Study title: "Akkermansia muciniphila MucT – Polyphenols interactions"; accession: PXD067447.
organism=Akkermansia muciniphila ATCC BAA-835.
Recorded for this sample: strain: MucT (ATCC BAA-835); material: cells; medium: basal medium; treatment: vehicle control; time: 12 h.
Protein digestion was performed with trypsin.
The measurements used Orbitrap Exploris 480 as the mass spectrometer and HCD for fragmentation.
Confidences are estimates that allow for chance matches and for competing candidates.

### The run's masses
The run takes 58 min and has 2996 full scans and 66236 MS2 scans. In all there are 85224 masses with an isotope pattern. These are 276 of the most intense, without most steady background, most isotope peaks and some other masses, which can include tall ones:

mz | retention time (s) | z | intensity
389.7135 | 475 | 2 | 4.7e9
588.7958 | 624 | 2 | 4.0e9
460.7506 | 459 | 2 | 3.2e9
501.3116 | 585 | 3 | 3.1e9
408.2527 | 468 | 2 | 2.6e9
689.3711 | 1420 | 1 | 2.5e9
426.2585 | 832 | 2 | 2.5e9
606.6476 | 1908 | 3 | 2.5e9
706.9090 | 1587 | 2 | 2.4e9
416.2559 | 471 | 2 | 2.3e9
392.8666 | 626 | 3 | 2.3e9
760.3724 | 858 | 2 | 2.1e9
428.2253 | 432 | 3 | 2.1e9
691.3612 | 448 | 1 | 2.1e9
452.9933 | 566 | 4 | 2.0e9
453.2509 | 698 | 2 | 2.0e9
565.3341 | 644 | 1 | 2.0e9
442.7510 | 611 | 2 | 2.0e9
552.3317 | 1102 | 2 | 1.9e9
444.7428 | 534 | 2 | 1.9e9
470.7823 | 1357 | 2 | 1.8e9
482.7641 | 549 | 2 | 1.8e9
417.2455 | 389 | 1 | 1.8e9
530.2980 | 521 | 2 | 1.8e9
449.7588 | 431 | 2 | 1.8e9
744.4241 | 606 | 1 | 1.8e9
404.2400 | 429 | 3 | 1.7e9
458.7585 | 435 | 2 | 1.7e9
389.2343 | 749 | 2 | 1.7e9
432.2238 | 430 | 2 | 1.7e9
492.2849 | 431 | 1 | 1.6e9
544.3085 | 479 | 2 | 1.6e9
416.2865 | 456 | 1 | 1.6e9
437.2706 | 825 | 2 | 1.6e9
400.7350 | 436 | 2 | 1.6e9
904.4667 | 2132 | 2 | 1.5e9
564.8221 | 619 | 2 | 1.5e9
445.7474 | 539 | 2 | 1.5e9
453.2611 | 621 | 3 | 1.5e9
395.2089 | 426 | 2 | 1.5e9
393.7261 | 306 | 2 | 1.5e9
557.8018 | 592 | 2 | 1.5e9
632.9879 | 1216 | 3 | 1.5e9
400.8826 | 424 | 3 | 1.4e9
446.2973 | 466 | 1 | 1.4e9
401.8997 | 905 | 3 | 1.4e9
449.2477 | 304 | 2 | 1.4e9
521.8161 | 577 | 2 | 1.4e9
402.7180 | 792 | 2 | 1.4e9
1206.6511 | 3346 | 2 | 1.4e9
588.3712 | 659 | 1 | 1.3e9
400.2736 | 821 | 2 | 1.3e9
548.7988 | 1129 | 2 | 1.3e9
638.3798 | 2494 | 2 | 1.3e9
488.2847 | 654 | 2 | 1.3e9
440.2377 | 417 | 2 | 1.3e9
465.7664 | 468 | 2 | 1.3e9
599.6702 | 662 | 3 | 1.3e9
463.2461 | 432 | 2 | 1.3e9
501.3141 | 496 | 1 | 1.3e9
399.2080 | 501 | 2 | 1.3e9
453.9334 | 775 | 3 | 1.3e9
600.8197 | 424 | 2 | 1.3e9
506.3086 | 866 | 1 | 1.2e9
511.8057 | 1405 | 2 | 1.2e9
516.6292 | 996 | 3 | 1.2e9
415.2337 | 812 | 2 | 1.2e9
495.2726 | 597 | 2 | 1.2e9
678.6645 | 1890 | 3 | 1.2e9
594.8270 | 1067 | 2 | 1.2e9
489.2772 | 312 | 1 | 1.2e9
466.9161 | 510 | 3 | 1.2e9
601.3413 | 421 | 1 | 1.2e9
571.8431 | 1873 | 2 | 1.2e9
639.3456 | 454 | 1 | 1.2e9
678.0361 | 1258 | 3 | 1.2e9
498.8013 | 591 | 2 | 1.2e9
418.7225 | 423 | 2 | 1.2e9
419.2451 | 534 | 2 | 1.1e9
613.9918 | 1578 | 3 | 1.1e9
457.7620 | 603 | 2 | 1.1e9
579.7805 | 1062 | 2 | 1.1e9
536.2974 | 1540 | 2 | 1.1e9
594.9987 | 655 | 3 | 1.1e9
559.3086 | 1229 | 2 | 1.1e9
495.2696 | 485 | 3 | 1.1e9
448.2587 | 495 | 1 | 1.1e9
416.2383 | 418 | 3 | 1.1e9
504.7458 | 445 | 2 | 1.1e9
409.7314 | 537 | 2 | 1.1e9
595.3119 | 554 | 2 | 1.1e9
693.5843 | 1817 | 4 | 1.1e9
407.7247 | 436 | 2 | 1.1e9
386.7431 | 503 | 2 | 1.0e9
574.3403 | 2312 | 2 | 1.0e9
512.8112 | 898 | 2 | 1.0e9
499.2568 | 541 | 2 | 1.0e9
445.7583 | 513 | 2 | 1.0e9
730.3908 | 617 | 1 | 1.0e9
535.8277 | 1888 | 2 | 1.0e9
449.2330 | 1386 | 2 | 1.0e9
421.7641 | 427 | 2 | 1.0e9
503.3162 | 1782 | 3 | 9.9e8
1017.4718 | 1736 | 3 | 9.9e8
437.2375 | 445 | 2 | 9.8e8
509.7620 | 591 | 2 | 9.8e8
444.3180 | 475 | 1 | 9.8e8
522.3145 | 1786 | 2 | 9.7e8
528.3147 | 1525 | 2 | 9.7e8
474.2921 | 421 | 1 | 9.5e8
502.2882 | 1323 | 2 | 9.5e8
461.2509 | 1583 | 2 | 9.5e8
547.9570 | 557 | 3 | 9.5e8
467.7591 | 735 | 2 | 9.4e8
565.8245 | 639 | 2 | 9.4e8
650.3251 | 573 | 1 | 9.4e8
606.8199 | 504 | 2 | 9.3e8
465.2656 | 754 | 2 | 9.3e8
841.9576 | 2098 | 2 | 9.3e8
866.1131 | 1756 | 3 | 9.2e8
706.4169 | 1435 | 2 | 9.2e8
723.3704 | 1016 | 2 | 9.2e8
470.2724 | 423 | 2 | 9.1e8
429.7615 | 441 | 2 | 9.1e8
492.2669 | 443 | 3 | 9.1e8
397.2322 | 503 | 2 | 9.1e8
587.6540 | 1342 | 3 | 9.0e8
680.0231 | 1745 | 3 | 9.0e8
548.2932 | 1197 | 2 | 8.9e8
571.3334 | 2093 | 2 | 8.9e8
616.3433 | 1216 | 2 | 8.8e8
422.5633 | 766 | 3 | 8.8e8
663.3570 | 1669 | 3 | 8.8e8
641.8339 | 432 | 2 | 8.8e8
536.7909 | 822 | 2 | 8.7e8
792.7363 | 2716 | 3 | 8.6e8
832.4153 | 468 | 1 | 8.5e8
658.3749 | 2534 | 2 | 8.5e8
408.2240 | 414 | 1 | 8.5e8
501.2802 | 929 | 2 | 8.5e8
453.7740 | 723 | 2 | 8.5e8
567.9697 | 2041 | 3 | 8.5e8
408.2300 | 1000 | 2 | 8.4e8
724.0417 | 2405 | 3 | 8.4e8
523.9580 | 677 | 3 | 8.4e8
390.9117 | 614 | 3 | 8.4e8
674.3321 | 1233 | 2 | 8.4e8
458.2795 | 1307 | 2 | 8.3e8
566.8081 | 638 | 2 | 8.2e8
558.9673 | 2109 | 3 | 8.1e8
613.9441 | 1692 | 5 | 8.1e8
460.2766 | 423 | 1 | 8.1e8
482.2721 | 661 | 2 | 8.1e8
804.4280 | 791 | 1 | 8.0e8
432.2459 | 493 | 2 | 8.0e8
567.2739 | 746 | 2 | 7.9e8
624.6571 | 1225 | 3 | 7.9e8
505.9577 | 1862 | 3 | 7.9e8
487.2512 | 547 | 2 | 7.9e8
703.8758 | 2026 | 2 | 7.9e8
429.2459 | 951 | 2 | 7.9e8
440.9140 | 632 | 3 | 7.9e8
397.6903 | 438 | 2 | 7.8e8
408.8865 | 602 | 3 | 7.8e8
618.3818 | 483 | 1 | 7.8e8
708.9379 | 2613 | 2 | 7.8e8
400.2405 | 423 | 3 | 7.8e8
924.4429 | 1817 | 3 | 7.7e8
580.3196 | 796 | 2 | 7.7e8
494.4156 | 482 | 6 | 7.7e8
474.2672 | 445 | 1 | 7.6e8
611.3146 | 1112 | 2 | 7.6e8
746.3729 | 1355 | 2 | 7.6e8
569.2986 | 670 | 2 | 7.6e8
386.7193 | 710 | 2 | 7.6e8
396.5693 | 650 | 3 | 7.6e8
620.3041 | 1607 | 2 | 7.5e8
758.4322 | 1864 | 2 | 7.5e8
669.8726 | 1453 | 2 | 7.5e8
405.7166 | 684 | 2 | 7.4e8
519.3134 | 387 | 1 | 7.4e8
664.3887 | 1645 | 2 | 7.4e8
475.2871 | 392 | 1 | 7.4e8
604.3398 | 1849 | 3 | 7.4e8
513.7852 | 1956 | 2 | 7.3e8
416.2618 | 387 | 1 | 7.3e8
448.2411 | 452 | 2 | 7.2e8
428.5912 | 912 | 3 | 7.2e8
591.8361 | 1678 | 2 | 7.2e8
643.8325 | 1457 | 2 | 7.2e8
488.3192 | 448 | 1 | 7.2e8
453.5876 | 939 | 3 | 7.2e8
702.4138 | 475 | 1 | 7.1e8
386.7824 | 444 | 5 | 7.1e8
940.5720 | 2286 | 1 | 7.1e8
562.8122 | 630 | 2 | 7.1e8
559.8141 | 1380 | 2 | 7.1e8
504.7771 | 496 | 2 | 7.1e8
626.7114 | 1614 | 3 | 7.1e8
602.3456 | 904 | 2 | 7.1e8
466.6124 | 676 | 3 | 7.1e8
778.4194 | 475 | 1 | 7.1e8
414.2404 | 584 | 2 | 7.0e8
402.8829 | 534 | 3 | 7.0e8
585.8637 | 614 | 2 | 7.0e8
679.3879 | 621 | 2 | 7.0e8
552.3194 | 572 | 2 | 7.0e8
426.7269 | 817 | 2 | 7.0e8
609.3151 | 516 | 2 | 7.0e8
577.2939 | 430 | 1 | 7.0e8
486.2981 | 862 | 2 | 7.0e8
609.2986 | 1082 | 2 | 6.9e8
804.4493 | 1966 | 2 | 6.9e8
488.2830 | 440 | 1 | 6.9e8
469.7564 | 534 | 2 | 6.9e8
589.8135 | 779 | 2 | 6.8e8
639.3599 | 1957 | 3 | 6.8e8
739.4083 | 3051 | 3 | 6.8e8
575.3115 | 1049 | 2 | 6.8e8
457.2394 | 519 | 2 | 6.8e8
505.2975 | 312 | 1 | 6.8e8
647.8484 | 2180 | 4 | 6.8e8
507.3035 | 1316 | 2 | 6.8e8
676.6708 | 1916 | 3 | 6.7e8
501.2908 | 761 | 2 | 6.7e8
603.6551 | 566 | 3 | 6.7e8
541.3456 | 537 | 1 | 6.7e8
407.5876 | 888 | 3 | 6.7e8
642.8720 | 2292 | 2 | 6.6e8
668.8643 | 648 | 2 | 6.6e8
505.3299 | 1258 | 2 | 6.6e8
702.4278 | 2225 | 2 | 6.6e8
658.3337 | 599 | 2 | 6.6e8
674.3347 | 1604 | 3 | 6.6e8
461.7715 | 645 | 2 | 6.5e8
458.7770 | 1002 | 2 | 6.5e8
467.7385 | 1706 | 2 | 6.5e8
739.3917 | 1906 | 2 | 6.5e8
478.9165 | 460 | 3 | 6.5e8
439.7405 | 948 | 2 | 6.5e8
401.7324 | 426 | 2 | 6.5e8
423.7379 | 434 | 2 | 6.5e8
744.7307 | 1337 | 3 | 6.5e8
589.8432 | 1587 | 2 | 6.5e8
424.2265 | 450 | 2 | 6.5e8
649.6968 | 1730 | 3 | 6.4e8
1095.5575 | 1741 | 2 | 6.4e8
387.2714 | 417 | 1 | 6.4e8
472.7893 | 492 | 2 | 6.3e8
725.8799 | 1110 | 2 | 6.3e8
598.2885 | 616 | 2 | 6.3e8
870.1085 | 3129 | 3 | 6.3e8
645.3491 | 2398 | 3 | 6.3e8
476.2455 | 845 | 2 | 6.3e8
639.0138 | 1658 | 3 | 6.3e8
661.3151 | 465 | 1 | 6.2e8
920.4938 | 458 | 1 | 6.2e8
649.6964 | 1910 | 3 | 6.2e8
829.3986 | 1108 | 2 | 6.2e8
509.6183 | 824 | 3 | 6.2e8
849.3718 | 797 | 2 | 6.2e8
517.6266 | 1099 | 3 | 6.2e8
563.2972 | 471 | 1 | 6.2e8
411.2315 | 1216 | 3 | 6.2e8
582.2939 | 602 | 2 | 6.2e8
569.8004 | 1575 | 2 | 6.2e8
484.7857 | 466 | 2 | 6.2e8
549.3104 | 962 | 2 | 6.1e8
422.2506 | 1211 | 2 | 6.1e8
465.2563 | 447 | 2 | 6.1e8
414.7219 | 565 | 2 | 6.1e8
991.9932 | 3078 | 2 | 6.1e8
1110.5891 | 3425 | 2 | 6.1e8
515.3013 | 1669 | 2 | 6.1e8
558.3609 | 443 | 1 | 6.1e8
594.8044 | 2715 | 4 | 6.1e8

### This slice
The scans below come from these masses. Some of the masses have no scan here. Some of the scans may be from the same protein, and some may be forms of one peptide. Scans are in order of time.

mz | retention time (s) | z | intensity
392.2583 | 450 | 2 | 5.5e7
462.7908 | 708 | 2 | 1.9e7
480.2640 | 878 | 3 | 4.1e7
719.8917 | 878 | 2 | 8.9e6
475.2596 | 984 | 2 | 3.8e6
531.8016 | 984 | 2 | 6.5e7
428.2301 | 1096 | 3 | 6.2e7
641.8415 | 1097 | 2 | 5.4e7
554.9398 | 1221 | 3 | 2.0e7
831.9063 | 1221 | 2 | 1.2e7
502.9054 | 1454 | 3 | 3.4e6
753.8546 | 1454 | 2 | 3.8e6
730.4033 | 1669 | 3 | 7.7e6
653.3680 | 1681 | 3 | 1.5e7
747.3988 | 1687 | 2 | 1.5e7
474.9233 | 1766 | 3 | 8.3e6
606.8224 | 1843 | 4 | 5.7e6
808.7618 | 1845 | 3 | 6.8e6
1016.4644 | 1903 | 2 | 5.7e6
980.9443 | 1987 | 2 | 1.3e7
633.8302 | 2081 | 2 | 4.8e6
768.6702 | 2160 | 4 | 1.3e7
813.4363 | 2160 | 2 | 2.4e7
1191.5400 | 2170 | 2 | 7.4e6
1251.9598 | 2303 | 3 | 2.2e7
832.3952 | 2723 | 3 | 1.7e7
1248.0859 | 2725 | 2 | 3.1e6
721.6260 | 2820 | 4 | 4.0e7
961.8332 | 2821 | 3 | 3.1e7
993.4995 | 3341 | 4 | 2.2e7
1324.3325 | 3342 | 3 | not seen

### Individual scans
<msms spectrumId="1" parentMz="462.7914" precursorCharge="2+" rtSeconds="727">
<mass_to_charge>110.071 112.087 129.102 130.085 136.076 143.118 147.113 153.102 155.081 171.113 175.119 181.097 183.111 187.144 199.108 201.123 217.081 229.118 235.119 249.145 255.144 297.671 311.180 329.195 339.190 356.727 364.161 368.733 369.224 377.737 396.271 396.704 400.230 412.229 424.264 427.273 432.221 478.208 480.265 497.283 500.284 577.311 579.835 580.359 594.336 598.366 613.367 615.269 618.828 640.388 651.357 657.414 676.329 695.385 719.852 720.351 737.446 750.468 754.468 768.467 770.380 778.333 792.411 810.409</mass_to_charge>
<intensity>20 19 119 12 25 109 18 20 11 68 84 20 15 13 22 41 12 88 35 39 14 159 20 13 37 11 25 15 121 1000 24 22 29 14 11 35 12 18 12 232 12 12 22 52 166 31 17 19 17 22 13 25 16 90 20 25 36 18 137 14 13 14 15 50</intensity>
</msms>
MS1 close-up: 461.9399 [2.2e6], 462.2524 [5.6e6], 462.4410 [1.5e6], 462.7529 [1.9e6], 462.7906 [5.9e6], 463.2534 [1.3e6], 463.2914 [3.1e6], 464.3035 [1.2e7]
Explained peaks: 377.737 y7(2+), 754.468 y7, 369.224 y7-17(2+), 143.118 a2, 175.119 y1, 171.113 b2, 580.359 PGGVLR internal, 737.446 y7-17, 427.273 y8(2+), 657.414 y6, 640.388 y6-17, 153.102 b2-18, 112.087 R-17 immonium, 750.468 b8, 155.081 PG internal
Plausible peptides:
  AVPGGVLRR, fairly confident
From: Riboflavin biosynthesis protein RibBA (ribBA, B2UNE8)
Further peaks fit a co-eluting peptide: LDTPPAGPR (2+, m/z 462.25): 229.118 b2, 329.195 y3, 400.230 y4, 497.283 y5, 594.336 y6, 695.385 y7, 810.409 y8

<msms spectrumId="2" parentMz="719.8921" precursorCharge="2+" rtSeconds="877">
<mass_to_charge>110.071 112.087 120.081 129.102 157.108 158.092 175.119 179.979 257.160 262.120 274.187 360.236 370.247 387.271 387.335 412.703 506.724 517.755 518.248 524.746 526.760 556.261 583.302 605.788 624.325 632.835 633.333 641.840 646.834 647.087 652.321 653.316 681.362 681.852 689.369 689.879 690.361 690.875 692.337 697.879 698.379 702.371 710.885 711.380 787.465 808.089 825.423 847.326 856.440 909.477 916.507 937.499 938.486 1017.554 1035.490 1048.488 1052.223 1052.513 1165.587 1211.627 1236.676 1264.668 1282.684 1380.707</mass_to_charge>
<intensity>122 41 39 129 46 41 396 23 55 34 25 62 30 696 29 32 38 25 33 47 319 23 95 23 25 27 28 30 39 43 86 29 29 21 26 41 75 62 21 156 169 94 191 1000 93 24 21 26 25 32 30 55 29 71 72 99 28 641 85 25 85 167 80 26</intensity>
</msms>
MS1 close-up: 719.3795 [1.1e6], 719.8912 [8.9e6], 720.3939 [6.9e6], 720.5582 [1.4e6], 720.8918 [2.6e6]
Explained peaks: 711.380 prec-17(2+), 387.271 y3, 1052.513 b10, 175.119 y1, 526.760 b10(2+), 710.885 prec-18(2+), 1264.668 b12, 110.071 H immonium, 583.302 b11(2+), 787.465 y7, 652.321 b6, 1236.676 a12, 1165.587 b11, 1282.684 y12, 1035.490 b10-17, 1017.554 y9, 937.499 b9, 257.160 y2-17, 157.108 y1-18, 112.087 R-17 immonium, 158.092 y1-17, 518.248 b10-17(2+), 412.703 b8(2+), 641.840 y12(2+), 916.507 y8, 370.247 y3-17, 633.333 y12-17(2+), 632.835 b12(2+), 517.755 b10-18(2+), 1211.627 y11, 624.325 b12-17(2+), 274.187 y2
Plausible peptides:
  RAGHTEATIDLVR, confident
From: Riboflavin biosynthesis protein RibBA (ribBA, B2UNE8)

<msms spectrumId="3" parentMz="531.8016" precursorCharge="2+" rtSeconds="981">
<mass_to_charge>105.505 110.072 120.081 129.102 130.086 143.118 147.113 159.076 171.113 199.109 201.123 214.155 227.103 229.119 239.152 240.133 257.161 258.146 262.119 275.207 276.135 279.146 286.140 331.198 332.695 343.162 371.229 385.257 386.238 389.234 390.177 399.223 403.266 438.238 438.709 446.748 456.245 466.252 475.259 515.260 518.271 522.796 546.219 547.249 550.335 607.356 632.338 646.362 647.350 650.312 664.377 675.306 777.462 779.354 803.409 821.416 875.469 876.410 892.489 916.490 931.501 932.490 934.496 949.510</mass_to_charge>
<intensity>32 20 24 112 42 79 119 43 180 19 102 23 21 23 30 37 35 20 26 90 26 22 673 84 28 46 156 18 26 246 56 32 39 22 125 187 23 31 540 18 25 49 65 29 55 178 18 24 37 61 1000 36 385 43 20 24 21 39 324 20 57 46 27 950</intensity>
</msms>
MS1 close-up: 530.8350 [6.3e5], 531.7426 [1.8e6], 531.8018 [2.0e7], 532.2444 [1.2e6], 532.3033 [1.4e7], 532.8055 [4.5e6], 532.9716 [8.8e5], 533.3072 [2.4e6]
Explained peaks: 664.377 y6, 949.510 y9, 286.140 b3, 475.259 y9(2+), 777.462 y7, 892.489 y8, 389.234 y7(2+), 446.748 y8(2+), 171.113 b2, 607.356 y5, 371.229 a4, 147.113 y1, 129.102 y1-18, 201.123 DL-28 internal, 275.207 y2, 143.118 a2, 931.501 y9-18, 390.177 GGFQ internal, 550.335 y4, 522.796 prec-18(2+), 343.162 GDLG internal, 932.490 y9-17, 130.086 y1-17, 403.266 y3, 647.350 y6-17, 257.161 QK internal, 399.223 b4, 466.252 y9-18(2+), 332.695 y6(2+), 386.238 y3-17, 276.135 FQ internal, 262.119 GGF internal, 120.081 F immonium, 229.119 DL internal, 456.245 b5, 438.238 b5-18, 875.469 y8-17, 916.490 b9, 258.146 a3, 385.257 y3-18
Plausible peptides:
  IGDLGGFQKK, confident
From: Riboflavin biosynthesis protein RibBA (ribBA, B2UNE8)

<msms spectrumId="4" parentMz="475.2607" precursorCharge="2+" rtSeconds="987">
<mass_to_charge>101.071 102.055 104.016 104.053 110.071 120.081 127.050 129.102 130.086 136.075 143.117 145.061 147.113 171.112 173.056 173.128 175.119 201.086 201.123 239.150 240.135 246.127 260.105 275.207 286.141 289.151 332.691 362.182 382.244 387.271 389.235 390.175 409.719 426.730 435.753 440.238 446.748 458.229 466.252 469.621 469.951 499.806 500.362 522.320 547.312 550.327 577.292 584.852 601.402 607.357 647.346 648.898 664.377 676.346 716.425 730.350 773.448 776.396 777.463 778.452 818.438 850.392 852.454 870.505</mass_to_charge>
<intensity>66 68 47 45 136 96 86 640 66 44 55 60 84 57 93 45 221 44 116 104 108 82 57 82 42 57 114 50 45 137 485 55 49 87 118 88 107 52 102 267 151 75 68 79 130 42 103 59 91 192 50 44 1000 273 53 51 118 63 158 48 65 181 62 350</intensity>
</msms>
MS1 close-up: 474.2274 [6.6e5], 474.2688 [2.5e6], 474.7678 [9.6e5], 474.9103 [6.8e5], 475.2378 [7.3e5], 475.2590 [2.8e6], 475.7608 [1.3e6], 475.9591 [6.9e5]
Against scan 3, the neutral mass is about 113.08 Da lighter. The two peak together, so the shorter may have broken off the longer in the ion source. Shared peaks include that scan's y2, y4, y5, y6, y6(2+), y7, y7(2+) and y8(2+). Moved by the same mass: scan 3's b3 to 173.056 (b2 here), b4 to 286.141 (b3 here).
Explained peaks: 664.377 y6, 129.102 y1-18, 389.235 y7(2+), 607.357 y5, 777.463 y7, 332.691 y6(2+), 446.748 y8(2+), 466.252 prec-18(2+), 120.081 F immonium, 173.056 b2, 147.113 y1, 275.207 y2, 130.086 y1-17, 101.071 Q immonium, 145.061 a2, 390.175 GGFQ internal, 647.346 y6-17, 286.141 b3, 550.327 y4
Plausible peptides:
  GDLGGFQKK, confident
From: Riboflavin biosynthesis protein RibBA (ribBA, B2UNE8)

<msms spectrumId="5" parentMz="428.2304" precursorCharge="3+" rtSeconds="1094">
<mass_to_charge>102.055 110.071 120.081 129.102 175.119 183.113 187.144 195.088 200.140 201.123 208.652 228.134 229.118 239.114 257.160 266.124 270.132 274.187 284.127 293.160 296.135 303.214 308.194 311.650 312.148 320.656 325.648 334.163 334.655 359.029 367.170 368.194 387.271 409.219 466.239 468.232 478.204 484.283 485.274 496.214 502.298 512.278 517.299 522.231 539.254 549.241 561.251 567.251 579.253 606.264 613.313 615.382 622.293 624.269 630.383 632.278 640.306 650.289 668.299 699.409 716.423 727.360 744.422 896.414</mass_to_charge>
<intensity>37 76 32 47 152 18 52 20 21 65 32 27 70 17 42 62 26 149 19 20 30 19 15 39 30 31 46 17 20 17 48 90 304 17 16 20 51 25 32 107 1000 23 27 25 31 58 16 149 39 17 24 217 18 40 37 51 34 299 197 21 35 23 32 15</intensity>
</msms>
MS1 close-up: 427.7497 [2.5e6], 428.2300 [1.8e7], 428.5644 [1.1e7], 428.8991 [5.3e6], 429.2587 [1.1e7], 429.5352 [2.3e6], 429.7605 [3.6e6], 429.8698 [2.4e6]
Against scan 2, the neutral mass is about 156.10 Da lighter. Recurring here: that scan's y1, y2 and y3. Shifted by that mass, divided by the ion's charge: that scan's b6 to 496.214 (b5 here), b8(2+) to 334.655 (b7(2+) here), b10 to 896.414 (b9 here).
Explained peaks: 502.298 y4, 387.271 y3, 650.289 b7-18, 615.382 y5, 668.299 b7, 175.119 y1, 567.251 b6, 274.187 y2, 496.214 b5, 110.071 H immonium, 229.118 ID internal, 201.123 ID-28 internal, 266.124 b3, 549.241 b6-18, 478.204 b5-18, 367.170 b4, 325.648 b7-18(2+), 257.160 y2-17, 102.055 E immonium, 716.423 y6, 640.306 a7, 485.274 y4-17, 539.254 a6, 296.135 GHT internal, 484.283 y4-18, 699.409 y6-17, 334.655 b7(2+), 195.088 GH internal, 284.127 b6(2+), 239.114 HT internal, 308.194 y5(2+), 896.414 b9
Plausible peptides:
  AGHTEATIDLVR, confident
From: Riboflavin biosynthesis protein RibBA (ribBA, B2UNE8)

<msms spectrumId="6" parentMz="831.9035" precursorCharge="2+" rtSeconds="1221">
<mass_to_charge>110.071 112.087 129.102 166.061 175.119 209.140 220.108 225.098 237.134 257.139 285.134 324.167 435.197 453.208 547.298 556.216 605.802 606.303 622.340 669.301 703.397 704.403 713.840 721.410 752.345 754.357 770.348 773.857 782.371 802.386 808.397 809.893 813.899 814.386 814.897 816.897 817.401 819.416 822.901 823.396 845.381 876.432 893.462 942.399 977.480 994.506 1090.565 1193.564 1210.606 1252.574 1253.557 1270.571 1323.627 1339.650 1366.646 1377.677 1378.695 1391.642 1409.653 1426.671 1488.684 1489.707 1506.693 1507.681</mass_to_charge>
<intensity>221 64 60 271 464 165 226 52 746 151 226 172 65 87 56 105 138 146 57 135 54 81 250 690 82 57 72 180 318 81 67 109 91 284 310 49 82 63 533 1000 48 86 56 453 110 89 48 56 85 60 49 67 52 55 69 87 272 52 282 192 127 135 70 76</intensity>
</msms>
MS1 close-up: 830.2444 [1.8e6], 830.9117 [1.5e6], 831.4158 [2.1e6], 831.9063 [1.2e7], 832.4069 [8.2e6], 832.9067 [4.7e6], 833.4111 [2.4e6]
Explained peaks: 823.396 prec-17(2+), 237.134 b2, 721.410 y6, 822.901 prec-18(2+), 175.119 y1, 942.399 b9, 782.371 y14(2+), 1409.653 y13-17, 713.840 y13(2+), 110.071 H immonium, 1426.671 y13, 773.857 y14-17(2+), 324.167 b3, 209.140 a2, 606.303 y11(2+) isotope, 605.802 y11(2+), 669.301 b6, 1488.684 b14, 977.480 y9-17, 556.216 b5, 994.506 y9, 453.208 b4, 876.432 y8-17, 1210.606 y11, 752.345 b7-18, 770.348 b7, 435.197 b4-18, 112.087 R-17 immonium, 819.416 y7-17, 622.340 y5, 893.462 y8, 1193.564 y11-17, 1339.650 y12, 703.397 y6-18, 225.098 HS internal, 1090.565 y10-17
Plausible peptides:
  VHSECLTGDVFGSRR, confident
From: Riboflavin biosynthesis protein RibBA (ribBA, B2UNE8)

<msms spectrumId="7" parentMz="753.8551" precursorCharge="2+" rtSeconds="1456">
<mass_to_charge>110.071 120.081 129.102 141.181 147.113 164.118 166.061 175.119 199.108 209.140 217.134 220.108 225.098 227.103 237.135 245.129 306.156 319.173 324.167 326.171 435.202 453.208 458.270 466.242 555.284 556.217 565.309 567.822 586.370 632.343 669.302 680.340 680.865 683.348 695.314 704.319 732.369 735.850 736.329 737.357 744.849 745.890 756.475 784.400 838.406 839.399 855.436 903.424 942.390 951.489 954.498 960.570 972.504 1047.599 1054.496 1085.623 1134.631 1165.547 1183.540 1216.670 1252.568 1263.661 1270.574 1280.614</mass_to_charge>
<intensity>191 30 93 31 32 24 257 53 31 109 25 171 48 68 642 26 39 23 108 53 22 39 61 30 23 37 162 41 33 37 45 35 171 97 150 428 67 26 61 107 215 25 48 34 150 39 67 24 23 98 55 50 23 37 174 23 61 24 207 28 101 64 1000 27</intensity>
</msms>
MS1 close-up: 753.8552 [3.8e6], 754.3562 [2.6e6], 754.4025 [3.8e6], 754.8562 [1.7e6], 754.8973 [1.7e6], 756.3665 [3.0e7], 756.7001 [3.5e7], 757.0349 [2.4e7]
Against scan 6, the neutral mass is about 156.10 Da lighter. The peaks in common include that scan's b2, b3, b4, b5, b6, b9 and y1. Shifted by that mass: that scan's y5 to 466.242 (y4 here), y6 to 565.309 (y5 here), y8 to 737.357 (y7 here), y9 to 838.406 (y8 here), y11 to 1054.496 (y10 here).
Explained peaks: 1270.574 y12, 237.135 b2, 704.319 y13(2+), 744.849 prec-18(2+), 1183.540 y11, 110.071 H immonium, 1054.496 y10, 565.309 y5, 695.314 y13-18(2+), 838.406 y8, 209.140 a2, 324.167 b3, 737.357 y7, 1252.568 y12-18, 951.489 y9, 175.119 y1, 225.098 HS internal, 669.302 b6, 306.156 b3-18, 453.208 b4, 556.217 b5, 680.340 y6, 466.242 y4, 120.081 F immonium, 942.390 b9, 319.173 y3, 435.202 b4-18
Plausible peptides:
  VHSECLTGDVFGSR, confident
From: Riboflavin biosynthesis protein RibBA (ribBA, B2UNE8)
Further peaks fit a co-eluting peptide: FPESSGFGIKPVSR (2+, m/z 754.40): 245.129 b2, 458.270 y4, 586.370 y5, 756.475 y7, 1047.599 y10, 1134.631 y11, 1263.661 y12

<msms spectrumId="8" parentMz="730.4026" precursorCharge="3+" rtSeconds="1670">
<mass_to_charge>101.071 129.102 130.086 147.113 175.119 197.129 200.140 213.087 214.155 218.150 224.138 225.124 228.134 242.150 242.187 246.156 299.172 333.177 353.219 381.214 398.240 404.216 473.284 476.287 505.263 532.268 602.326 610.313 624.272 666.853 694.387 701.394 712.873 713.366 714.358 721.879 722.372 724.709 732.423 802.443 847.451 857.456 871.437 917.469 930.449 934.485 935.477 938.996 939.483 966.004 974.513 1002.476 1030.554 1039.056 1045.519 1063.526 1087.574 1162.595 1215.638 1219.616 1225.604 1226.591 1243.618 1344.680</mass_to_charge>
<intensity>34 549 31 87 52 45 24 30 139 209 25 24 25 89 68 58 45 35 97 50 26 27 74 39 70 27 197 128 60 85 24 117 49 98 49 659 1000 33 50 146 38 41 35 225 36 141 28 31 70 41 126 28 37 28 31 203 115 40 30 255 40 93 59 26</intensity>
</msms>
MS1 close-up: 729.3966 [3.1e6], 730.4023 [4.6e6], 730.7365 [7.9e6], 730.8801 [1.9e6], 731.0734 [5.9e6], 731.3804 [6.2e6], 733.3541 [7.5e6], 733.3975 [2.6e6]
Explained peaks: 917.469 y8, 602.326 y5, 802.443 y7, 974.513 y17(2+), 701.394 y6, 1087.574 y10, 473.284 y4, 242.187 b2, 175.119 y1, 299.172 QGL internal, 966.004 y17-17(2+), 857.456 y15(2+), 476.287 b4, 1030.554 y9, 101.071 Q immonium, 938.996 y16(2+), 1215.638 y11, 1344.680 y12, 694.387 b12(2+)
Plausible peptides:
  LKAYKLQEQGLDTVEANLR, confident
From: Riboflavin biosynthesis protein RibBA (ribBA, B2UNE8)

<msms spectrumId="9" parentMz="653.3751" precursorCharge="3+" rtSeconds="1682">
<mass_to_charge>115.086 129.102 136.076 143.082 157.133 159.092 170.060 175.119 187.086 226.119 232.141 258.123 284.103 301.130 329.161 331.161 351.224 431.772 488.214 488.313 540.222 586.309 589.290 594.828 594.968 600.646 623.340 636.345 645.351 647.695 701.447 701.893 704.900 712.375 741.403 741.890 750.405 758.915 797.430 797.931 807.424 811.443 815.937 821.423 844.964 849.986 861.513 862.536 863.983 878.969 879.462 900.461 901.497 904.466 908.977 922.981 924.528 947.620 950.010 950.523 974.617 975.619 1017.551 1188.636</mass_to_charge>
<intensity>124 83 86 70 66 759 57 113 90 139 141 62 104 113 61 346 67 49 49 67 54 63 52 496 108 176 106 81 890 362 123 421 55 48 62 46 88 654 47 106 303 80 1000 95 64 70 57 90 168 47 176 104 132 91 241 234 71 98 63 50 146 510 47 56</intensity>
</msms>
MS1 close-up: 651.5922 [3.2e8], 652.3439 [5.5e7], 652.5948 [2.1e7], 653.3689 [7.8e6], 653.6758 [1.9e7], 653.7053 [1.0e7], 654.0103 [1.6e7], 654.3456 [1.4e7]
Explained peaks: 647.695 prec-17(3+), 863.983 b15(2+), 232.141 y2, 901.497 y16(2+), 175.119 y1, 904.466 y7-17, 136.076 Y immonium, 811.443 b8, 924.528 b9, 844.964 y15(2+), 741.403 y6-17, 712.375 b7, 1017.551 y8-17
Plausible peptides:
  RIAQEGGVLLYLRQEGR, fairly confident
From: Riboflavin biosynthesis protein RibBA (ribBA, B2UNE8)

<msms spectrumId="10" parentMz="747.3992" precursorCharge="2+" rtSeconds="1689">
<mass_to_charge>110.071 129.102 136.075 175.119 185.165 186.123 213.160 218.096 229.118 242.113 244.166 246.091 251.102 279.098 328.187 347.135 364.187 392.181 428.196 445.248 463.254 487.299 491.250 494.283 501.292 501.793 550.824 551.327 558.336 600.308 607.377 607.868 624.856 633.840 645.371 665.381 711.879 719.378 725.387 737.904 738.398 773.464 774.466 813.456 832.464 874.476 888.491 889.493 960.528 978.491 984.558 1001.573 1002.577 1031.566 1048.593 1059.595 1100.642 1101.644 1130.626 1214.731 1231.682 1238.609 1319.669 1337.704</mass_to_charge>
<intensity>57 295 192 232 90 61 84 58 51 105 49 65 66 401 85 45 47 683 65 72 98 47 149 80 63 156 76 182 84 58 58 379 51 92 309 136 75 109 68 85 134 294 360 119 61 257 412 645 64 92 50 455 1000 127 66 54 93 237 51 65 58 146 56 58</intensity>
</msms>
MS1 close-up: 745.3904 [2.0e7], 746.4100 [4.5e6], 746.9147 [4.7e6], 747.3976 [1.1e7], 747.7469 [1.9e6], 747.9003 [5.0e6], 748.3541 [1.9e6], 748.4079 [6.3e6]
Explained peaks: 175.119 y1, 136.075 Y immonium, 738.398 prec-18(2+), 1031.566 y8-17, 719.378 y5-17, 494.283 y3, 711.879 y11(2+), 1048.593 y8, 246.091 b2, 428.196 b4-18, 960.528 y7-17, 832.464 y6-17, 1231.682 y10-17, 218.096 a2, 1319.669 b11, 624.856 y10(2+), 1130.626 y9-17, 347.135 b3
Plausible peptides:
  AC[Propionamide]TVAQLIEYRR, leaning
From: Riboflavin biosynthesis protein RibBA (ribBA, B2UNE8), if the peptide is right

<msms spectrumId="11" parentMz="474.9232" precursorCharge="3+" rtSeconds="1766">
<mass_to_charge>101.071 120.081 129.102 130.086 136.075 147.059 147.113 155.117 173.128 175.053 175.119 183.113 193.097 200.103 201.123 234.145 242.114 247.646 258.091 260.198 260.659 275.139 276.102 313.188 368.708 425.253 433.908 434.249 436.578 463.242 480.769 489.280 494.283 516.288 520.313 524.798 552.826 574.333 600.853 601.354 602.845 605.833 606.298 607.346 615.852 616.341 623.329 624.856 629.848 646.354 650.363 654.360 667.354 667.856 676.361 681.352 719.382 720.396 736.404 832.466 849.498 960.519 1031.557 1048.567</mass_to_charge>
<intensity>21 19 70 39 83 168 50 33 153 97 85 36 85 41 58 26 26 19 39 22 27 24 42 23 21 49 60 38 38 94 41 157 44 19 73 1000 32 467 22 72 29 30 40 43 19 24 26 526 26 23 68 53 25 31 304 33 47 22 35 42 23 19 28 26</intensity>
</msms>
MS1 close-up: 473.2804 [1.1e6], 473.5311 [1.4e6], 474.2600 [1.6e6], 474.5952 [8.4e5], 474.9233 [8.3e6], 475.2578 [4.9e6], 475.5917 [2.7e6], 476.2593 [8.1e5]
Explained peaks: 524.798 y8(2+), 624.856 y10(2+), 574.333 y9(2+), 676.361 y11(2+), 147.059 a2, 489.280 y7(2+), 173.128 TV-28 internal, 175.053 b2, 175.119 y1, 136.075 Y immonium, 201.123 TV internal, 425.253 y6(2+), 719.382 y5-17, 494.283 y3, 832.466 y6-17, 276.102 b3, 480.769 y7-17(2+), 200.103 AQ internal, 606.298 y4-17, 258.091 b3-18, 183.113 TV-18 internal, 736.404 y5, 667.856 y11-18(2+) isotope, 1031.557 y8-17, 623.329 y4, 667.354 y11-18(2+), 616.341 y10-17(2+), 313.188 AQL internal, 849.498 y6, 368.708 y5(2+), 101.071 Q immonium, 247.646 y3(2+), 516.288 y8-17(2+), 960.519 y7-17, 615.852 y10-18(2+)
Plausible peptides:
  ACTVAQLIEYRR, confident
From: Riboflavin biosynthesis protein RibBA (ribBA, B2UNE8)

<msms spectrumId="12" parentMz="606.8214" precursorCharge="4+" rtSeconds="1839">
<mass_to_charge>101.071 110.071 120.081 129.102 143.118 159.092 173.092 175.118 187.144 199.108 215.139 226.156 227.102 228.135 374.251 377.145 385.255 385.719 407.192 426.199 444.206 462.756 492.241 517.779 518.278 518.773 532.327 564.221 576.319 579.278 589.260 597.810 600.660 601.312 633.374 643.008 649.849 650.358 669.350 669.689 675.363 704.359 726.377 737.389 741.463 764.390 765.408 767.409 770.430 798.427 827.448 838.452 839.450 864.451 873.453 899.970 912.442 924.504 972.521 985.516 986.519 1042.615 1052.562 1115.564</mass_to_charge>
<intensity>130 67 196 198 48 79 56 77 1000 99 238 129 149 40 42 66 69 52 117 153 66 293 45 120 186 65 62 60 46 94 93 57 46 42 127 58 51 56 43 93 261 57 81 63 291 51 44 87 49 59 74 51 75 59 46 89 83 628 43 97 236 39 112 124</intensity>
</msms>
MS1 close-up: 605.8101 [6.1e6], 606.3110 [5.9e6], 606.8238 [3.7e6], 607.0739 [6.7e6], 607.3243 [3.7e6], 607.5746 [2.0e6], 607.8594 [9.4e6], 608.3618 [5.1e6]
Explained peaks: 187.144 a2, 924.504 y8, 462.756 y8(2+), 675.363 y18(3+), 215.139 b2, 120.081 F immonium, 518.278 y9-17(2+), 101.071 Q immonium, 226.156 PK internal, 633.374 y5, 517.779 y9-18(2+), 1052.562 y9, 899.970 y16(2+), 175.118 y1, 827.448 y7, 385.255 y3, 110.071 H immonium, 377.145 NDF internal, 737.389 y20(3+), 532.327 y4, 798.427 b8, 864.451 y15(2+), 643.008 y17(3+), 173.092 AT internal, 385.719 y6(2+), 764.390 y13(2+), 649.849 y11(2+), 770.430 y6, 576.319 y10(2+), 228.135 VQ internal
Plausible peptides:
  TLADPKATVNDFVQPGHTFPLR, confident
From: Riboflavin biosynthesis protein RibBA (ribBA, B2UNE8)

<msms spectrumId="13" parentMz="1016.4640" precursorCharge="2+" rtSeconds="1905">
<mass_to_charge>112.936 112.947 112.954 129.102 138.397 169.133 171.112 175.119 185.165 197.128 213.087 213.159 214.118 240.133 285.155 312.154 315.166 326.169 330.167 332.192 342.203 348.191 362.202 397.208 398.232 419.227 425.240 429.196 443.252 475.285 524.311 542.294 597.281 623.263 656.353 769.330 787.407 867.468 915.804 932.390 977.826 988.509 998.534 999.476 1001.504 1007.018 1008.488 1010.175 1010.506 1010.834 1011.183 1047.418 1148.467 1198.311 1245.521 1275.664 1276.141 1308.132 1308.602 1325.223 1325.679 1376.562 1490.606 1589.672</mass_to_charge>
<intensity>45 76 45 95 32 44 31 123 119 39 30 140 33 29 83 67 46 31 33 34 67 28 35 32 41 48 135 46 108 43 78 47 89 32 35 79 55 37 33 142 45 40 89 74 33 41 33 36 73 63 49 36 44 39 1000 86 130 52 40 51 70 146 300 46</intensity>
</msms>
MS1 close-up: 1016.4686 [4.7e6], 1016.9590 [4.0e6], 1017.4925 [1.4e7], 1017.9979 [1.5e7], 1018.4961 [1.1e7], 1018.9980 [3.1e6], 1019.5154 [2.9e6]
Explained peaks: 1245.521 y10, 1490.606 y12, 1376.562 y11, 932.390 y7, 213.159 b2, 425.240 b4-18, 175.119 y1, 185.165 a2, 443.252 b4, 597.281 y4, 769.330 y6, 524.311 b5-18, 342.203 b3, 312.154 VET-18 internal, 787.407 b7, 1589.672 y13, 315.166 TVN internal, 1148.467 y9, 1047.418 y8, 214.118 VN internal, 330.167 VET internal, 623.263 y10(2+)
Plausible peptides:
  LVETVNMPTDYGDFTC[Propionamide]R, leaning
From: Riboflavin biosynthesis protein RibBA (ribBA, B2UNE8), if the peptide is right

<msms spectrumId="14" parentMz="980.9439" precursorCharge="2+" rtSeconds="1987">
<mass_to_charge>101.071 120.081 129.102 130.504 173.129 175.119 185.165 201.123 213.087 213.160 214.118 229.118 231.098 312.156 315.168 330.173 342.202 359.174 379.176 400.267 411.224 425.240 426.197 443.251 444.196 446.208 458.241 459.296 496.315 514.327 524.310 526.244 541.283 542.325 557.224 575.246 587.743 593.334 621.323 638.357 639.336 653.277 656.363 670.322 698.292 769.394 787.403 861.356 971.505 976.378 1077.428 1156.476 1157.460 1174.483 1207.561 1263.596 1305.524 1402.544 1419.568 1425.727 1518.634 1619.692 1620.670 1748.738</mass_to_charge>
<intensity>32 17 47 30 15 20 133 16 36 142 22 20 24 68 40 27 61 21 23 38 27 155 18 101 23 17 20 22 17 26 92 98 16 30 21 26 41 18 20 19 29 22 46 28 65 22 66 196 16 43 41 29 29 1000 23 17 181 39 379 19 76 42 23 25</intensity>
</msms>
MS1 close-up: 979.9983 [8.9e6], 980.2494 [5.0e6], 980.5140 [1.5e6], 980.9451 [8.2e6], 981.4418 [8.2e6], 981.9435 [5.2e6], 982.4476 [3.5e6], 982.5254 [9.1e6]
Explained peaks: 1174.483 y10, 1419.568 y12, 861.356 y7, 1305.524 y11, 425.240 b4-18, 213.160 b2, 185.165 a2, 443.251 b4, 526.244 y4, 524.310 b5-18, 1518.634 y13, 787.403 b7, 698.292 y6, 342.202 b3, 656.363 b6, 976.378 y8, 1619.692 y14, 1077.428 y9, 587.743 y10(2+), 315.168 TVN internal, 1402.544 y12-17, 213.087 ET-18 internal, 639.336 b6-17, 1156.476 y10-18, 1157.460 y10-17, 1748.738 y15, 231.098 ET internal, 379.176 y3, 214.118 VN internal, 769.394 b7-18, 229.118 VE internal, 175.119 y1, 638.357 b6-18, 120.081 F immonium, 1263.596 b11, 446.208 TVNM internal, 201.123 TV internal, 173.129 TV-28 internal
Plausible peptides:
  LVETVNMPTDYGDFTCR, confident
From: Riboflavin biosynthesis protein RibBA (ribBA, B2UNE8)

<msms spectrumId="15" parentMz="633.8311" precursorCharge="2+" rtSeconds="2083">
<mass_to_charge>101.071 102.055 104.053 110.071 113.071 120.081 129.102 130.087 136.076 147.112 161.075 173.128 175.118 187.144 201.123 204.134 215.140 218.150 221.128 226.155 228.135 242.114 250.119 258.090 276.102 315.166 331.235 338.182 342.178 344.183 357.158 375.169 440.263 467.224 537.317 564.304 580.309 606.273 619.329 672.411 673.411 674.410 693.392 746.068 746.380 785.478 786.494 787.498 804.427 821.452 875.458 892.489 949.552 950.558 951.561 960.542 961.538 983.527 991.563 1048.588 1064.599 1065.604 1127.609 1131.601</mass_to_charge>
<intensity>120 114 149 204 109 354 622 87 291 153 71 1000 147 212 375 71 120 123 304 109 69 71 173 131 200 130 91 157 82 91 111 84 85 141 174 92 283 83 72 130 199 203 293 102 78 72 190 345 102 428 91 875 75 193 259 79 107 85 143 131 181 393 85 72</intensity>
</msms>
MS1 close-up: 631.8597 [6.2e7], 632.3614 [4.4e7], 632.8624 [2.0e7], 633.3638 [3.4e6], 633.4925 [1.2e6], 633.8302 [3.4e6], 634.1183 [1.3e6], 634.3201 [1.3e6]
Relative to scan 11, the neutral mass is about 156.10 Da lighter. Shared peaks include scan 11's b3 and y1. Shifted by that mass: scan 11's y3 to 338.182 (y2 here), y4 to 467.224 (y3 here), y5 to 580.309 (y4 here), y6 to 693.392 (y5 here).
Explained peaks: 892.489 y7, 821.452 y6, 693.392 y5, 136.076 Y immonium, 580.309 y4, 276.102 b3, 338.182 y2, 175.118 y1, 991.563 y8, 467.224 y3, 258.090 b3-18, 101.071 Q immonium, 102.055 E immonium, 357.158 b4-18, 804.427 y6-17, 875.458 y7-17, 375.169 b4
Plausible peptides:
  ACTVAQLIEYR, confident
From: Riboflavin biosynthesis protein RibBA (ribBA, B2UNE8)

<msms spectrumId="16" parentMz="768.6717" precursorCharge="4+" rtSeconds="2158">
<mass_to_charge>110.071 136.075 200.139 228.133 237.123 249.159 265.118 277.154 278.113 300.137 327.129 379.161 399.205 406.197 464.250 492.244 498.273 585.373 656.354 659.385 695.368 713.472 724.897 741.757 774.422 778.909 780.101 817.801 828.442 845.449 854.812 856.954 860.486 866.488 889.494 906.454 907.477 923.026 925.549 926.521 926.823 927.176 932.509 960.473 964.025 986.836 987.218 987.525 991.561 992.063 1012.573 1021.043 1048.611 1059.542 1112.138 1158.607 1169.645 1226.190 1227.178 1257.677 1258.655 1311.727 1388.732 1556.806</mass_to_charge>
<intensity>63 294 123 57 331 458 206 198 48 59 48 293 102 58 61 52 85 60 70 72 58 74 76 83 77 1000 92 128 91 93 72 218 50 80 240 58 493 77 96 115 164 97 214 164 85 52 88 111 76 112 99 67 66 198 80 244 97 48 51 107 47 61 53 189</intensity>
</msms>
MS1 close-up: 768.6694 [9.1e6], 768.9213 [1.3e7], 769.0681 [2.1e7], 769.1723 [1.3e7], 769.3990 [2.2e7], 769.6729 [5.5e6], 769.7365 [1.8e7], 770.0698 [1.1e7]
Explained peaks: 249.159 a2, 136.075 Y immonium, 889.494 y25(3+), 932.509 y26(3+), 277.154 b2, 817.801 y23(3+), 992.063 y18(2+) isotope, 1012.573 y9, 1169.645 y22(2+), 925.549 y8, 780.101 y22(3+), 498.273 y9-17(2+), 741.757 y21(3+), 866.488 y16(2+), 1112.138 y21(2+), 774.422 y14(2+), 923.026 y17(2+), 724.897 y13(2+), 991.561 y18(2+), 713.472 y6, 110.071 H immonium, 1311.727 y12, 585.373 y5, 406.197 b3, 860.486 y24(3+), 1226.190 y23(2+)
Plausible peptides:
  LYESQLDGALHLALVHGEISPDKPTLVR, confident
From: Riboflavin biosynthesis protein RibBA (ribBA, B2UNE8)
Further peaks fit a co-eluting peptide: TYNITGVPAMVVVDADGKELGR (3+, m/z 769.06): 265.118 b2, 379.161 b3, 492.244 b4, 659.385 y6, 845.449 y8, 960.473 y9, 1059.542 y10, 1158.607 y11, 1257.677 y12, 1556.806 y15

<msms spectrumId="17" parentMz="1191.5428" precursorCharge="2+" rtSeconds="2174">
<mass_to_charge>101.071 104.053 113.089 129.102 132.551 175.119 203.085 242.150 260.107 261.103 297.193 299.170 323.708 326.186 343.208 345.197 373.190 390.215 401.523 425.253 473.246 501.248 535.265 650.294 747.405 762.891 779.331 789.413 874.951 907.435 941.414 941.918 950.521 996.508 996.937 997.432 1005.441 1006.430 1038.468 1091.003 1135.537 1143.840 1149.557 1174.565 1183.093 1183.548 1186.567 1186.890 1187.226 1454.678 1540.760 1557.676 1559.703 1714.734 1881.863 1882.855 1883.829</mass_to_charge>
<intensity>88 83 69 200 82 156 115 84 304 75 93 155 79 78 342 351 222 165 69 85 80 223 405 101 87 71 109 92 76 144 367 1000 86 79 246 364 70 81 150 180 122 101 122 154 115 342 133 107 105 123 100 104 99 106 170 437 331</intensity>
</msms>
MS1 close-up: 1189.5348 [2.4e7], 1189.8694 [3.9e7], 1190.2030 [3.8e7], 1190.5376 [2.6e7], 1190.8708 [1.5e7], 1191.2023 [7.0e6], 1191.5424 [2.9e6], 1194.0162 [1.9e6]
Explained peaks: 535.265 y5, 941.414 y17(2+), 997.432 y18-17(2+) isotope, 345.197 a4, 260.107 b3, 996.937 y18-17(2+), 501.248 b5, 373.190 b4, 1881.863 y17, 175.119 y1, 299.170 GLQ internal, 1038.468 y9, 907.435 y8, 203.085 b2, 779.331 y7, 1557.676 y13, 650.294 y6, 101.071 Q immonium, 242.150 AGL internal, 104.053 M immonium, 1005.441 y18(2+)
Plausible peptides:
  MAGLQPAGVC[Propionamide]CEIMKEDGTMAR, leaning
From: Riboflavin biosynthesis protein RibBA (ribBA, B2UNE8), if the peptide is right

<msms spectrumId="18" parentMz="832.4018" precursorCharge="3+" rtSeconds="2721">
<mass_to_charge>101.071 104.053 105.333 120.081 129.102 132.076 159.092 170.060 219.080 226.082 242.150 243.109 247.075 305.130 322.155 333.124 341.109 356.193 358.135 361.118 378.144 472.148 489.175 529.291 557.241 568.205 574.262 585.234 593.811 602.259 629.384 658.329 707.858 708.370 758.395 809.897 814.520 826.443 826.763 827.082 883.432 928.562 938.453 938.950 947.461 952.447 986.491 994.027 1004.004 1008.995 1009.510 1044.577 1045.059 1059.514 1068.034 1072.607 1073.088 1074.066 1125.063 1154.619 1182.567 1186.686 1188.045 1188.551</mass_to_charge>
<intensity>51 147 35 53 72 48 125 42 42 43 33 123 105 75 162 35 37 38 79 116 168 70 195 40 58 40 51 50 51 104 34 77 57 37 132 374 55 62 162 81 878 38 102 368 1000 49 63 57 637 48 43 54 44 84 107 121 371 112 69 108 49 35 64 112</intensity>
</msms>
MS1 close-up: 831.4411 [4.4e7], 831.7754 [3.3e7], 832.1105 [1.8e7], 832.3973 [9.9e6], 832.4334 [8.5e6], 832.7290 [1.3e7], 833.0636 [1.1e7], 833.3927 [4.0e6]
Explained peaks: 947.461 y16(2+), 883.432 y15(2+), 1004.004 y17(2+), 809.897 y14(2+), 938.950 y16-17(2+), 489.175 b4, 104.053 M immonium, 758.395 y13(2+), 243.109 NQ internal, 361.118 b3, 1068.034 y18(2+), 247.075 b2, 602.259 b5, 938.453 y16-18(2+), 1059.514 y18-17(2+), 358.135 DNQ internal, 658.329 y11(2+), 472.148 b4-17, 1125.063 y19(2+), 120.081 F immonium, 574.262 a5, 101.071 Q immonium, 593.811 y10(2+), 585.234 b5-17, 1182.567 y20(2+), 219.080 a2, 529.291 y9(2+), 356.193 NQL internal, 333.124 a3, 629.384 y5, 242.150 QL internal
Plausible peptides:
  MDNQLQFCTVEEAVEEIRQGR, fairly confident
From: Riboflavin biosynthesis protein RibBA (ribBA, B2UNE8)

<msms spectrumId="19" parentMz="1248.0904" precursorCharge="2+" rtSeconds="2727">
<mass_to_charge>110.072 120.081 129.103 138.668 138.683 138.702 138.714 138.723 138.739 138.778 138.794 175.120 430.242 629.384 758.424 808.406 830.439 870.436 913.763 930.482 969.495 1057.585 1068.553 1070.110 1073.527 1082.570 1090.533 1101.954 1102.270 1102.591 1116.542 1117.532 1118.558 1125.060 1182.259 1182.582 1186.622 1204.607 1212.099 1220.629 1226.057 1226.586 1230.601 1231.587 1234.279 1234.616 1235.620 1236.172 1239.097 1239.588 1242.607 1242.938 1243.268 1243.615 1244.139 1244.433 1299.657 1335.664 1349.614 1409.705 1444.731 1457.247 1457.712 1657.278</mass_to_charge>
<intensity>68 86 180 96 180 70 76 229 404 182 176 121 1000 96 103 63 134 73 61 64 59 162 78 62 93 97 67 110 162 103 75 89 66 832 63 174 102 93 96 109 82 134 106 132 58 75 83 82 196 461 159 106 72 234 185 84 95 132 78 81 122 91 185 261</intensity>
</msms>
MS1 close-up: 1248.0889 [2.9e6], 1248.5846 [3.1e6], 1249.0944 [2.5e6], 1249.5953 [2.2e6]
Same neutral mass as scan 18, in a different charge state and at about the same time. The peaks in common include that scan's y5, y19(2+) and y20(2+).
Explained peaks: 1125.060 y19(2+), 1239.588 prec-17(2+), 1239.097 prec-18(2+), 1182.582 y20(2+), 1057.585 y9, 175.120 y1, 758.424 y6, 1186.622 y10, 629.384 y5, 120.081 F immonium, 1116.542 y19-17(2+), 870.436 y7-17, 969.495 y8-17
Plausible peptides:
  MDNQLQFCTVEEAVEEIRQGR, fairly confident
From: Riboflavin biosynthesis protein RibBA (ribBA, B2UNE8)

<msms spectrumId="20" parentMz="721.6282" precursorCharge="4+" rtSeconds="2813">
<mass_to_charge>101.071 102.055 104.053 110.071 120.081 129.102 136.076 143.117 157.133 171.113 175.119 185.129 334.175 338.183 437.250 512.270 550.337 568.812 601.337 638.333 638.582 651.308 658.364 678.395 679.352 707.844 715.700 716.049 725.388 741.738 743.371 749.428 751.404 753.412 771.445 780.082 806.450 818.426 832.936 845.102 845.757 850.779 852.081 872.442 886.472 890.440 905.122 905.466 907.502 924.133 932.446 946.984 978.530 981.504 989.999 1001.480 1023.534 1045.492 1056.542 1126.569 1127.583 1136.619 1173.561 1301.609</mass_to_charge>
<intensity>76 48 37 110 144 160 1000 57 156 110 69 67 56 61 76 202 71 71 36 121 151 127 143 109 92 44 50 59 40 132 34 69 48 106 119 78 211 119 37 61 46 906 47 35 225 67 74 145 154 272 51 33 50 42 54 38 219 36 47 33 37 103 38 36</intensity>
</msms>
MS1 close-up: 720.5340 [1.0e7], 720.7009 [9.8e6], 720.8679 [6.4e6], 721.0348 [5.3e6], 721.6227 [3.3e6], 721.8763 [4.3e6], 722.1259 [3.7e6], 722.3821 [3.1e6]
Explained peaks: 136.076 Y immonium, 850.779 y23(3+), 924.133 y25(3+), 886.472 y8, 1023.534 y9, 512.270 y9(2+), 638.582 y23(4+) isotope, 658.364 y6, 741.738 y20(3+), 638.333 y23(4+), 771.445 y7, 818.426 y22(3+), 171.113 b2, 110.071 H immonium, 753.412 y14(2+), 1136.619 y10, 780.082 y21(3+), 101.071 Q immonium, 905.122 y24(3+), 568.812 y10(2+), 175.119 y1, 143.117 a2, 334.175 b3, 601.337 y5, 1045.492 b9
Plausible peptides:
  LGYPDDLRDYGIGAQILHDLGANQLR, confident
From: Riboflavin biosynthesis protein RibBA (ribBA, B2UNE8)

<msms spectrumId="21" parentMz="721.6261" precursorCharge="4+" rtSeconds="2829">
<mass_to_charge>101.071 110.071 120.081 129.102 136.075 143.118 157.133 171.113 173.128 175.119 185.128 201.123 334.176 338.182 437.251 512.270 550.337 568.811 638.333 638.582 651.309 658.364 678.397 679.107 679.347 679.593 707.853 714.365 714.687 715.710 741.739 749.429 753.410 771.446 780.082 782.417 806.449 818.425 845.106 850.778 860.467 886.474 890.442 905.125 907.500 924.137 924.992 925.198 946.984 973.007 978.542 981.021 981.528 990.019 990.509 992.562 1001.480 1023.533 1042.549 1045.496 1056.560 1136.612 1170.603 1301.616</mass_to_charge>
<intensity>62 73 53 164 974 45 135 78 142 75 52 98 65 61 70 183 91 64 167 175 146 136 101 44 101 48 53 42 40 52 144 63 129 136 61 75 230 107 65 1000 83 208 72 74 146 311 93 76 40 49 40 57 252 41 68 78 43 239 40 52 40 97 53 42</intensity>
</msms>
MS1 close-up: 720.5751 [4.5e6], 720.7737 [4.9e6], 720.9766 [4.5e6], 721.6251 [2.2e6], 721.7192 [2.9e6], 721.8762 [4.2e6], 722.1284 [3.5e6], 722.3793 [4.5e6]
The same precursor as scan 20 and at about the same time. Shared peaks include scan 20's y14(2+), y20(3+), y21(3+), y22(3+), y23(3+), y23(4+), y24(3+) and y25(3+).
Explained peaks: 850.778 y23(3+), 136.075 Y immonium, 924.137 y25(3+), 1023.533 y9, 886.474 y8, 512.270 y9(2+), 638.582 y23(4+) isotope, 638.333 y23(4+), 741.739 y20(3+), 658.364 y6, 771.446 y7, 753.410 y14(2+), 818.425 y22(3+), 1136.612 y10, 171.113 b2, 175.119 y1, 905.125 y24(3+), 110.071 H immonium, 990.509 b18-18(2+), 334.176 b3, 568.811 y10(2+), 101.071 Q immonium, 780.082 y21(3+), 1045.496 b9, 143.118 a2
Plausible peptides:
  LGYPDDLRDYGIGAQILHDLGANQLR, confident
From: Riboflavin biosynthesis protein RibBA (ribBA, B2UNE8)

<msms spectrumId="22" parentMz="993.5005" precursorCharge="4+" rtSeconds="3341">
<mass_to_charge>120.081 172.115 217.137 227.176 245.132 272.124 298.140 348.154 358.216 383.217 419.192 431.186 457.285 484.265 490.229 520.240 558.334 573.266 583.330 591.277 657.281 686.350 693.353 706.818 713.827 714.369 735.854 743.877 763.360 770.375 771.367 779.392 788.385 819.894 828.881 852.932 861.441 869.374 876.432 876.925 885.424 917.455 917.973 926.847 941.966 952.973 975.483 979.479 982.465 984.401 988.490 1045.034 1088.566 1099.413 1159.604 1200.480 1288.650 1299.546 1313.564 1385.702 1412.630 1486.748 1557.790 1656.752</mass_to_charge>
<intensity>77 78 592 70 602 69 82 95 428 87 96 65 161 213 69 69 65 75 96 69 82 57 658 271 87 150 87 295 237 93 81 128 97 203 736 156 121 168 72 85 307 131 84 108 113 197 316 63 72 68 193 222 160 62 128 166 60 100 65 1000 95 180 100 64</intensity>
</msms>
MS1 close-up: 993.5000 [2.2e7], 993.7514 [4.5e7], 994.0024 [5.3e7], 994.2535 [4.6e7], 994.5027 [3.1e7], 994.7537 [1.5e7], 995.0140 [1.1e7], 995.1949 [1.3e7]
Explained peaks: 1385.702 y12, 828.881 b15(2+), 693.353 y12(2+), 245.132 b2, 217.137 a2, 358.216 b3, 975.483 y8, 743.877 y13(2+), 1045.034 y19(2+), 484.265 y4, 952.973 y17(2+), 988.490 y18(2+), 1486.748 y13, 457.285 b4, 1088.566 y9, 852.932 y15(2+), 714.369 y6, 917.455 y16(2+), 1159.604 y10, 779.392 y14(2+), 861.441 y7, 941.966 b17(2+), 1557.790 y14, 788.385 b7, 419.192 AAEF internal, 583.330 y5, 348.154 AEF internal, 770.375 b7-18, 383.217 y3, 735.854 b13(2+), 298.140 PEA internal, 771.367 b14(2+), 120.081 F immonium, 227.176 II internal, 272.124 AAE internal, 558.334 b5, 1656.752 b15, 979.479 y18-18(2+), 1288.650 y11
Plausible peptides:
  MIIVTDDPGRENEADLIIAAEFATPEAINFMVTHAR, confident
From: Riboflavin biosynthesis protein RibBA (ribBA, B2UNE8)

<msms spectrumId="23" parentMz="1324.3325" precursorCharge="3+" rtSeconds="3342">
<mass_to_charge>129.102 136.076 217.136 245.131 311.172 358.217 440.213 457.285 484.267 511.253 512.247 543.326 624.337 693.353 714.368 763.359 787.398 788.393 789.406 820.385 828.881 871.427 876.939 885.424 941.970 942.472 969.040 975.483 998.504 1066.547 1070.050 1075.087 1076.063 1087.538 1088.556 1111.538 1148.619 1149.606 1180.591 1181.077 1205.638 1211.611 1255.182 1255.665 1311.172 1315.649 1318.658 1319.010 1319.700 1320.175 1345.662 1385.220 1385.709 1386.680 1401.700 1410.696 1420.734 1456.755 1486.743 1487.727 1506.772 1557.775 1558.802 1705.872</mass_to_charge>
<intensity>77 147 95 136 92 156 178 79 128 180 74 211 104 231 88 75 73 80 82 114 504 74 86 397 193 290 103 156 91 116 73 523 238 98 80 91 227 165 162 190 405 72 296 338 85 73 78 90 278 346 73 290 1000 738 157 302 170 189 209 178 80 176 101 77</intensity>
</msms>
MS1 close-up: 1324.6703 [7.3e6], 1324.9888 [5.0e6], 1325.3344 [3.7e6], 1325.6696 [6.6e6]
The same neutral mass as scan 22, at another charge and at about the same time. The peaks in common include that scan's y4, y6, y8, y9, y12, y12(2+), y13 and y14.
Explained peaks: 1385.709 y12, 828.881 b15(2+), 885.424 b8, 942.472 b9, 693.353 y12(2+), 1486.743 y13, 941.970 b17(2+), 1557.775 y14, 1149.606 y21-17(2+), 358.217 b3, 975.483 y8, 245.131 b2, 484.267 y4, 217.136 a2, 998.504 b18(2+), 714.368 y6, 1088.556 y9, 1506.772 y27-17(2+), 788.393 b7, 457.285 b4, 1318.658 prec-17(3+), 1315.649 y24(2+)
Plausible peptides:
  MIIVTDDPGRENEADLIIAAEFATPEAINFMVTHAR, fairly confident
From: Riboflavin biosynthesis protein RibBA (ribBA, B2UNE8)

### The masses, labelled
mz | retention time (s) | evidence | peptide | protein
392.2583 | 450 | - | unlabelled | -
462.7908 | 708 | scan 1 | AVPGGVLRR | ribBA
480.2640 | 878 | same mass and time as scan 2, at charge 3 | RAGHTEATIDLVR | ribBA
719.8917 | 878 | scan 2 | RAGHTEATIDLVR | ribBA
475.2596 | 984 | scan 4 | GDLGGFQKK | ribBA
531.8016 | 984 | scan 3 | IGDLGGFQKK | ribBA
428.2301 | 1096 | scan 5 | AGHTEATIDLVR | ribBA
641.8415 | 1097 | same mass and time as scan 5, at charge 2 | AGHTEATIDLVR | ribBA
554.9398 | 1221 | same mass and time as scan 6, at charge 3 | VHSECLTGDVFGSRR | ribBA
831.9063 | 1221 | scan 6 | VHSECLTGDVFGSRR | ribBA
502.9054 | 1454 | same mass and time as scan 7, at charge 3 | VHSECLTGDVFGSR | ribBA
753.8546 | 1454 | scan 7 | VHSECLTGDVFGSR | ribBA
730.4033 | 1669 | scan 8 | LKAYKLQEQGLDTVEANLR | ribBA
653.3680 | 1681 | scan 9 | RIAQEGGVLLYLRQEGR | ribBA
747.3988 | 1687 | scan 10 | AC[Propionamide]TVAQLIEYRR (uncertain) | ribBA, if the peptide is right
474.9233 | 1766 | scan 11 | ACTVAQLIEYRR | ribBA
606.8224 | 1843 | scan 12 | TLADPKATVNDFVQPGHTFPLR | ribBA
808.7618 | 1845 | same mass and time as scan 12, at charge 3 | TLADPKATVNDFVQPGHTFPLR | ribBA
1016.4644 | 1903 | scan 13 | LVETVNMPTDYGDFTC[Propionamide]R (uncertain) | ribBA, if the peptide is right
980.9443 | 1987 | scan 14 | LVETVNMPTDYGDFTCR | ribBA
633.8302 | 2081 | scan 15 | ACTVAQLIEYR | ribBA
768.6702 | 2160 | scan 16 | LYESQLDGALHLALVHGEISPDKPTLVR | ribBA
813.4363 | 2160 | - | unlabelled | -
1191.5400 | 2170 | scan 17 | MAGLQPAGVC[Propionamide]CEIMKEDGTMAR (uncertain) | ribBA, if the peptide is right
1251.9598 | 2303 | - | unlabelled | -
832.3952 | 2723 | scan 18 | MDNQLQFCTVEEAVEEIRQGR | ribBA
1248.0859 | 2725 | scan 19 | MDNQLQFCTVEEAVEEIRQGR | ribBA
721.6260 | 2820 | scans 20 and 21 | LGYPDDLRDYGIGAQILHDLGANQLR | ribBA
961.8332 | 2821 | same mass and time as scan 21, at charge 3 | LGYPDDLRDYGIGAQILHDLGANQLR | ribBA
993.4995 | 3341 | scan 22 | MIIVTDDPGRENEADLIIAAEFATPEAINFMVTHAR | ribBA
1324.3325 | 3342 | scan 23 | MIIVTDDPGRENEADLIIAAEFATPEAINFMVTHAR | ribBA

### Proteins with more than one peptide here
- Scans 1, 2, 3, 4, 5, 6, 7, 8, 9, 11, 12, 14, 15, 16, 18, 19, 20, 21, 22 and 23: 17 peptides of Riboflavin biosynthesis protein RibBA (ribBA, B2UNE8). These scans cover residues 1-57, 114-156, 179-188, 193-204, 212-271, 284-300 and 308-352 of its 400 residues. Scans 10, 13 and 17 may belong here too.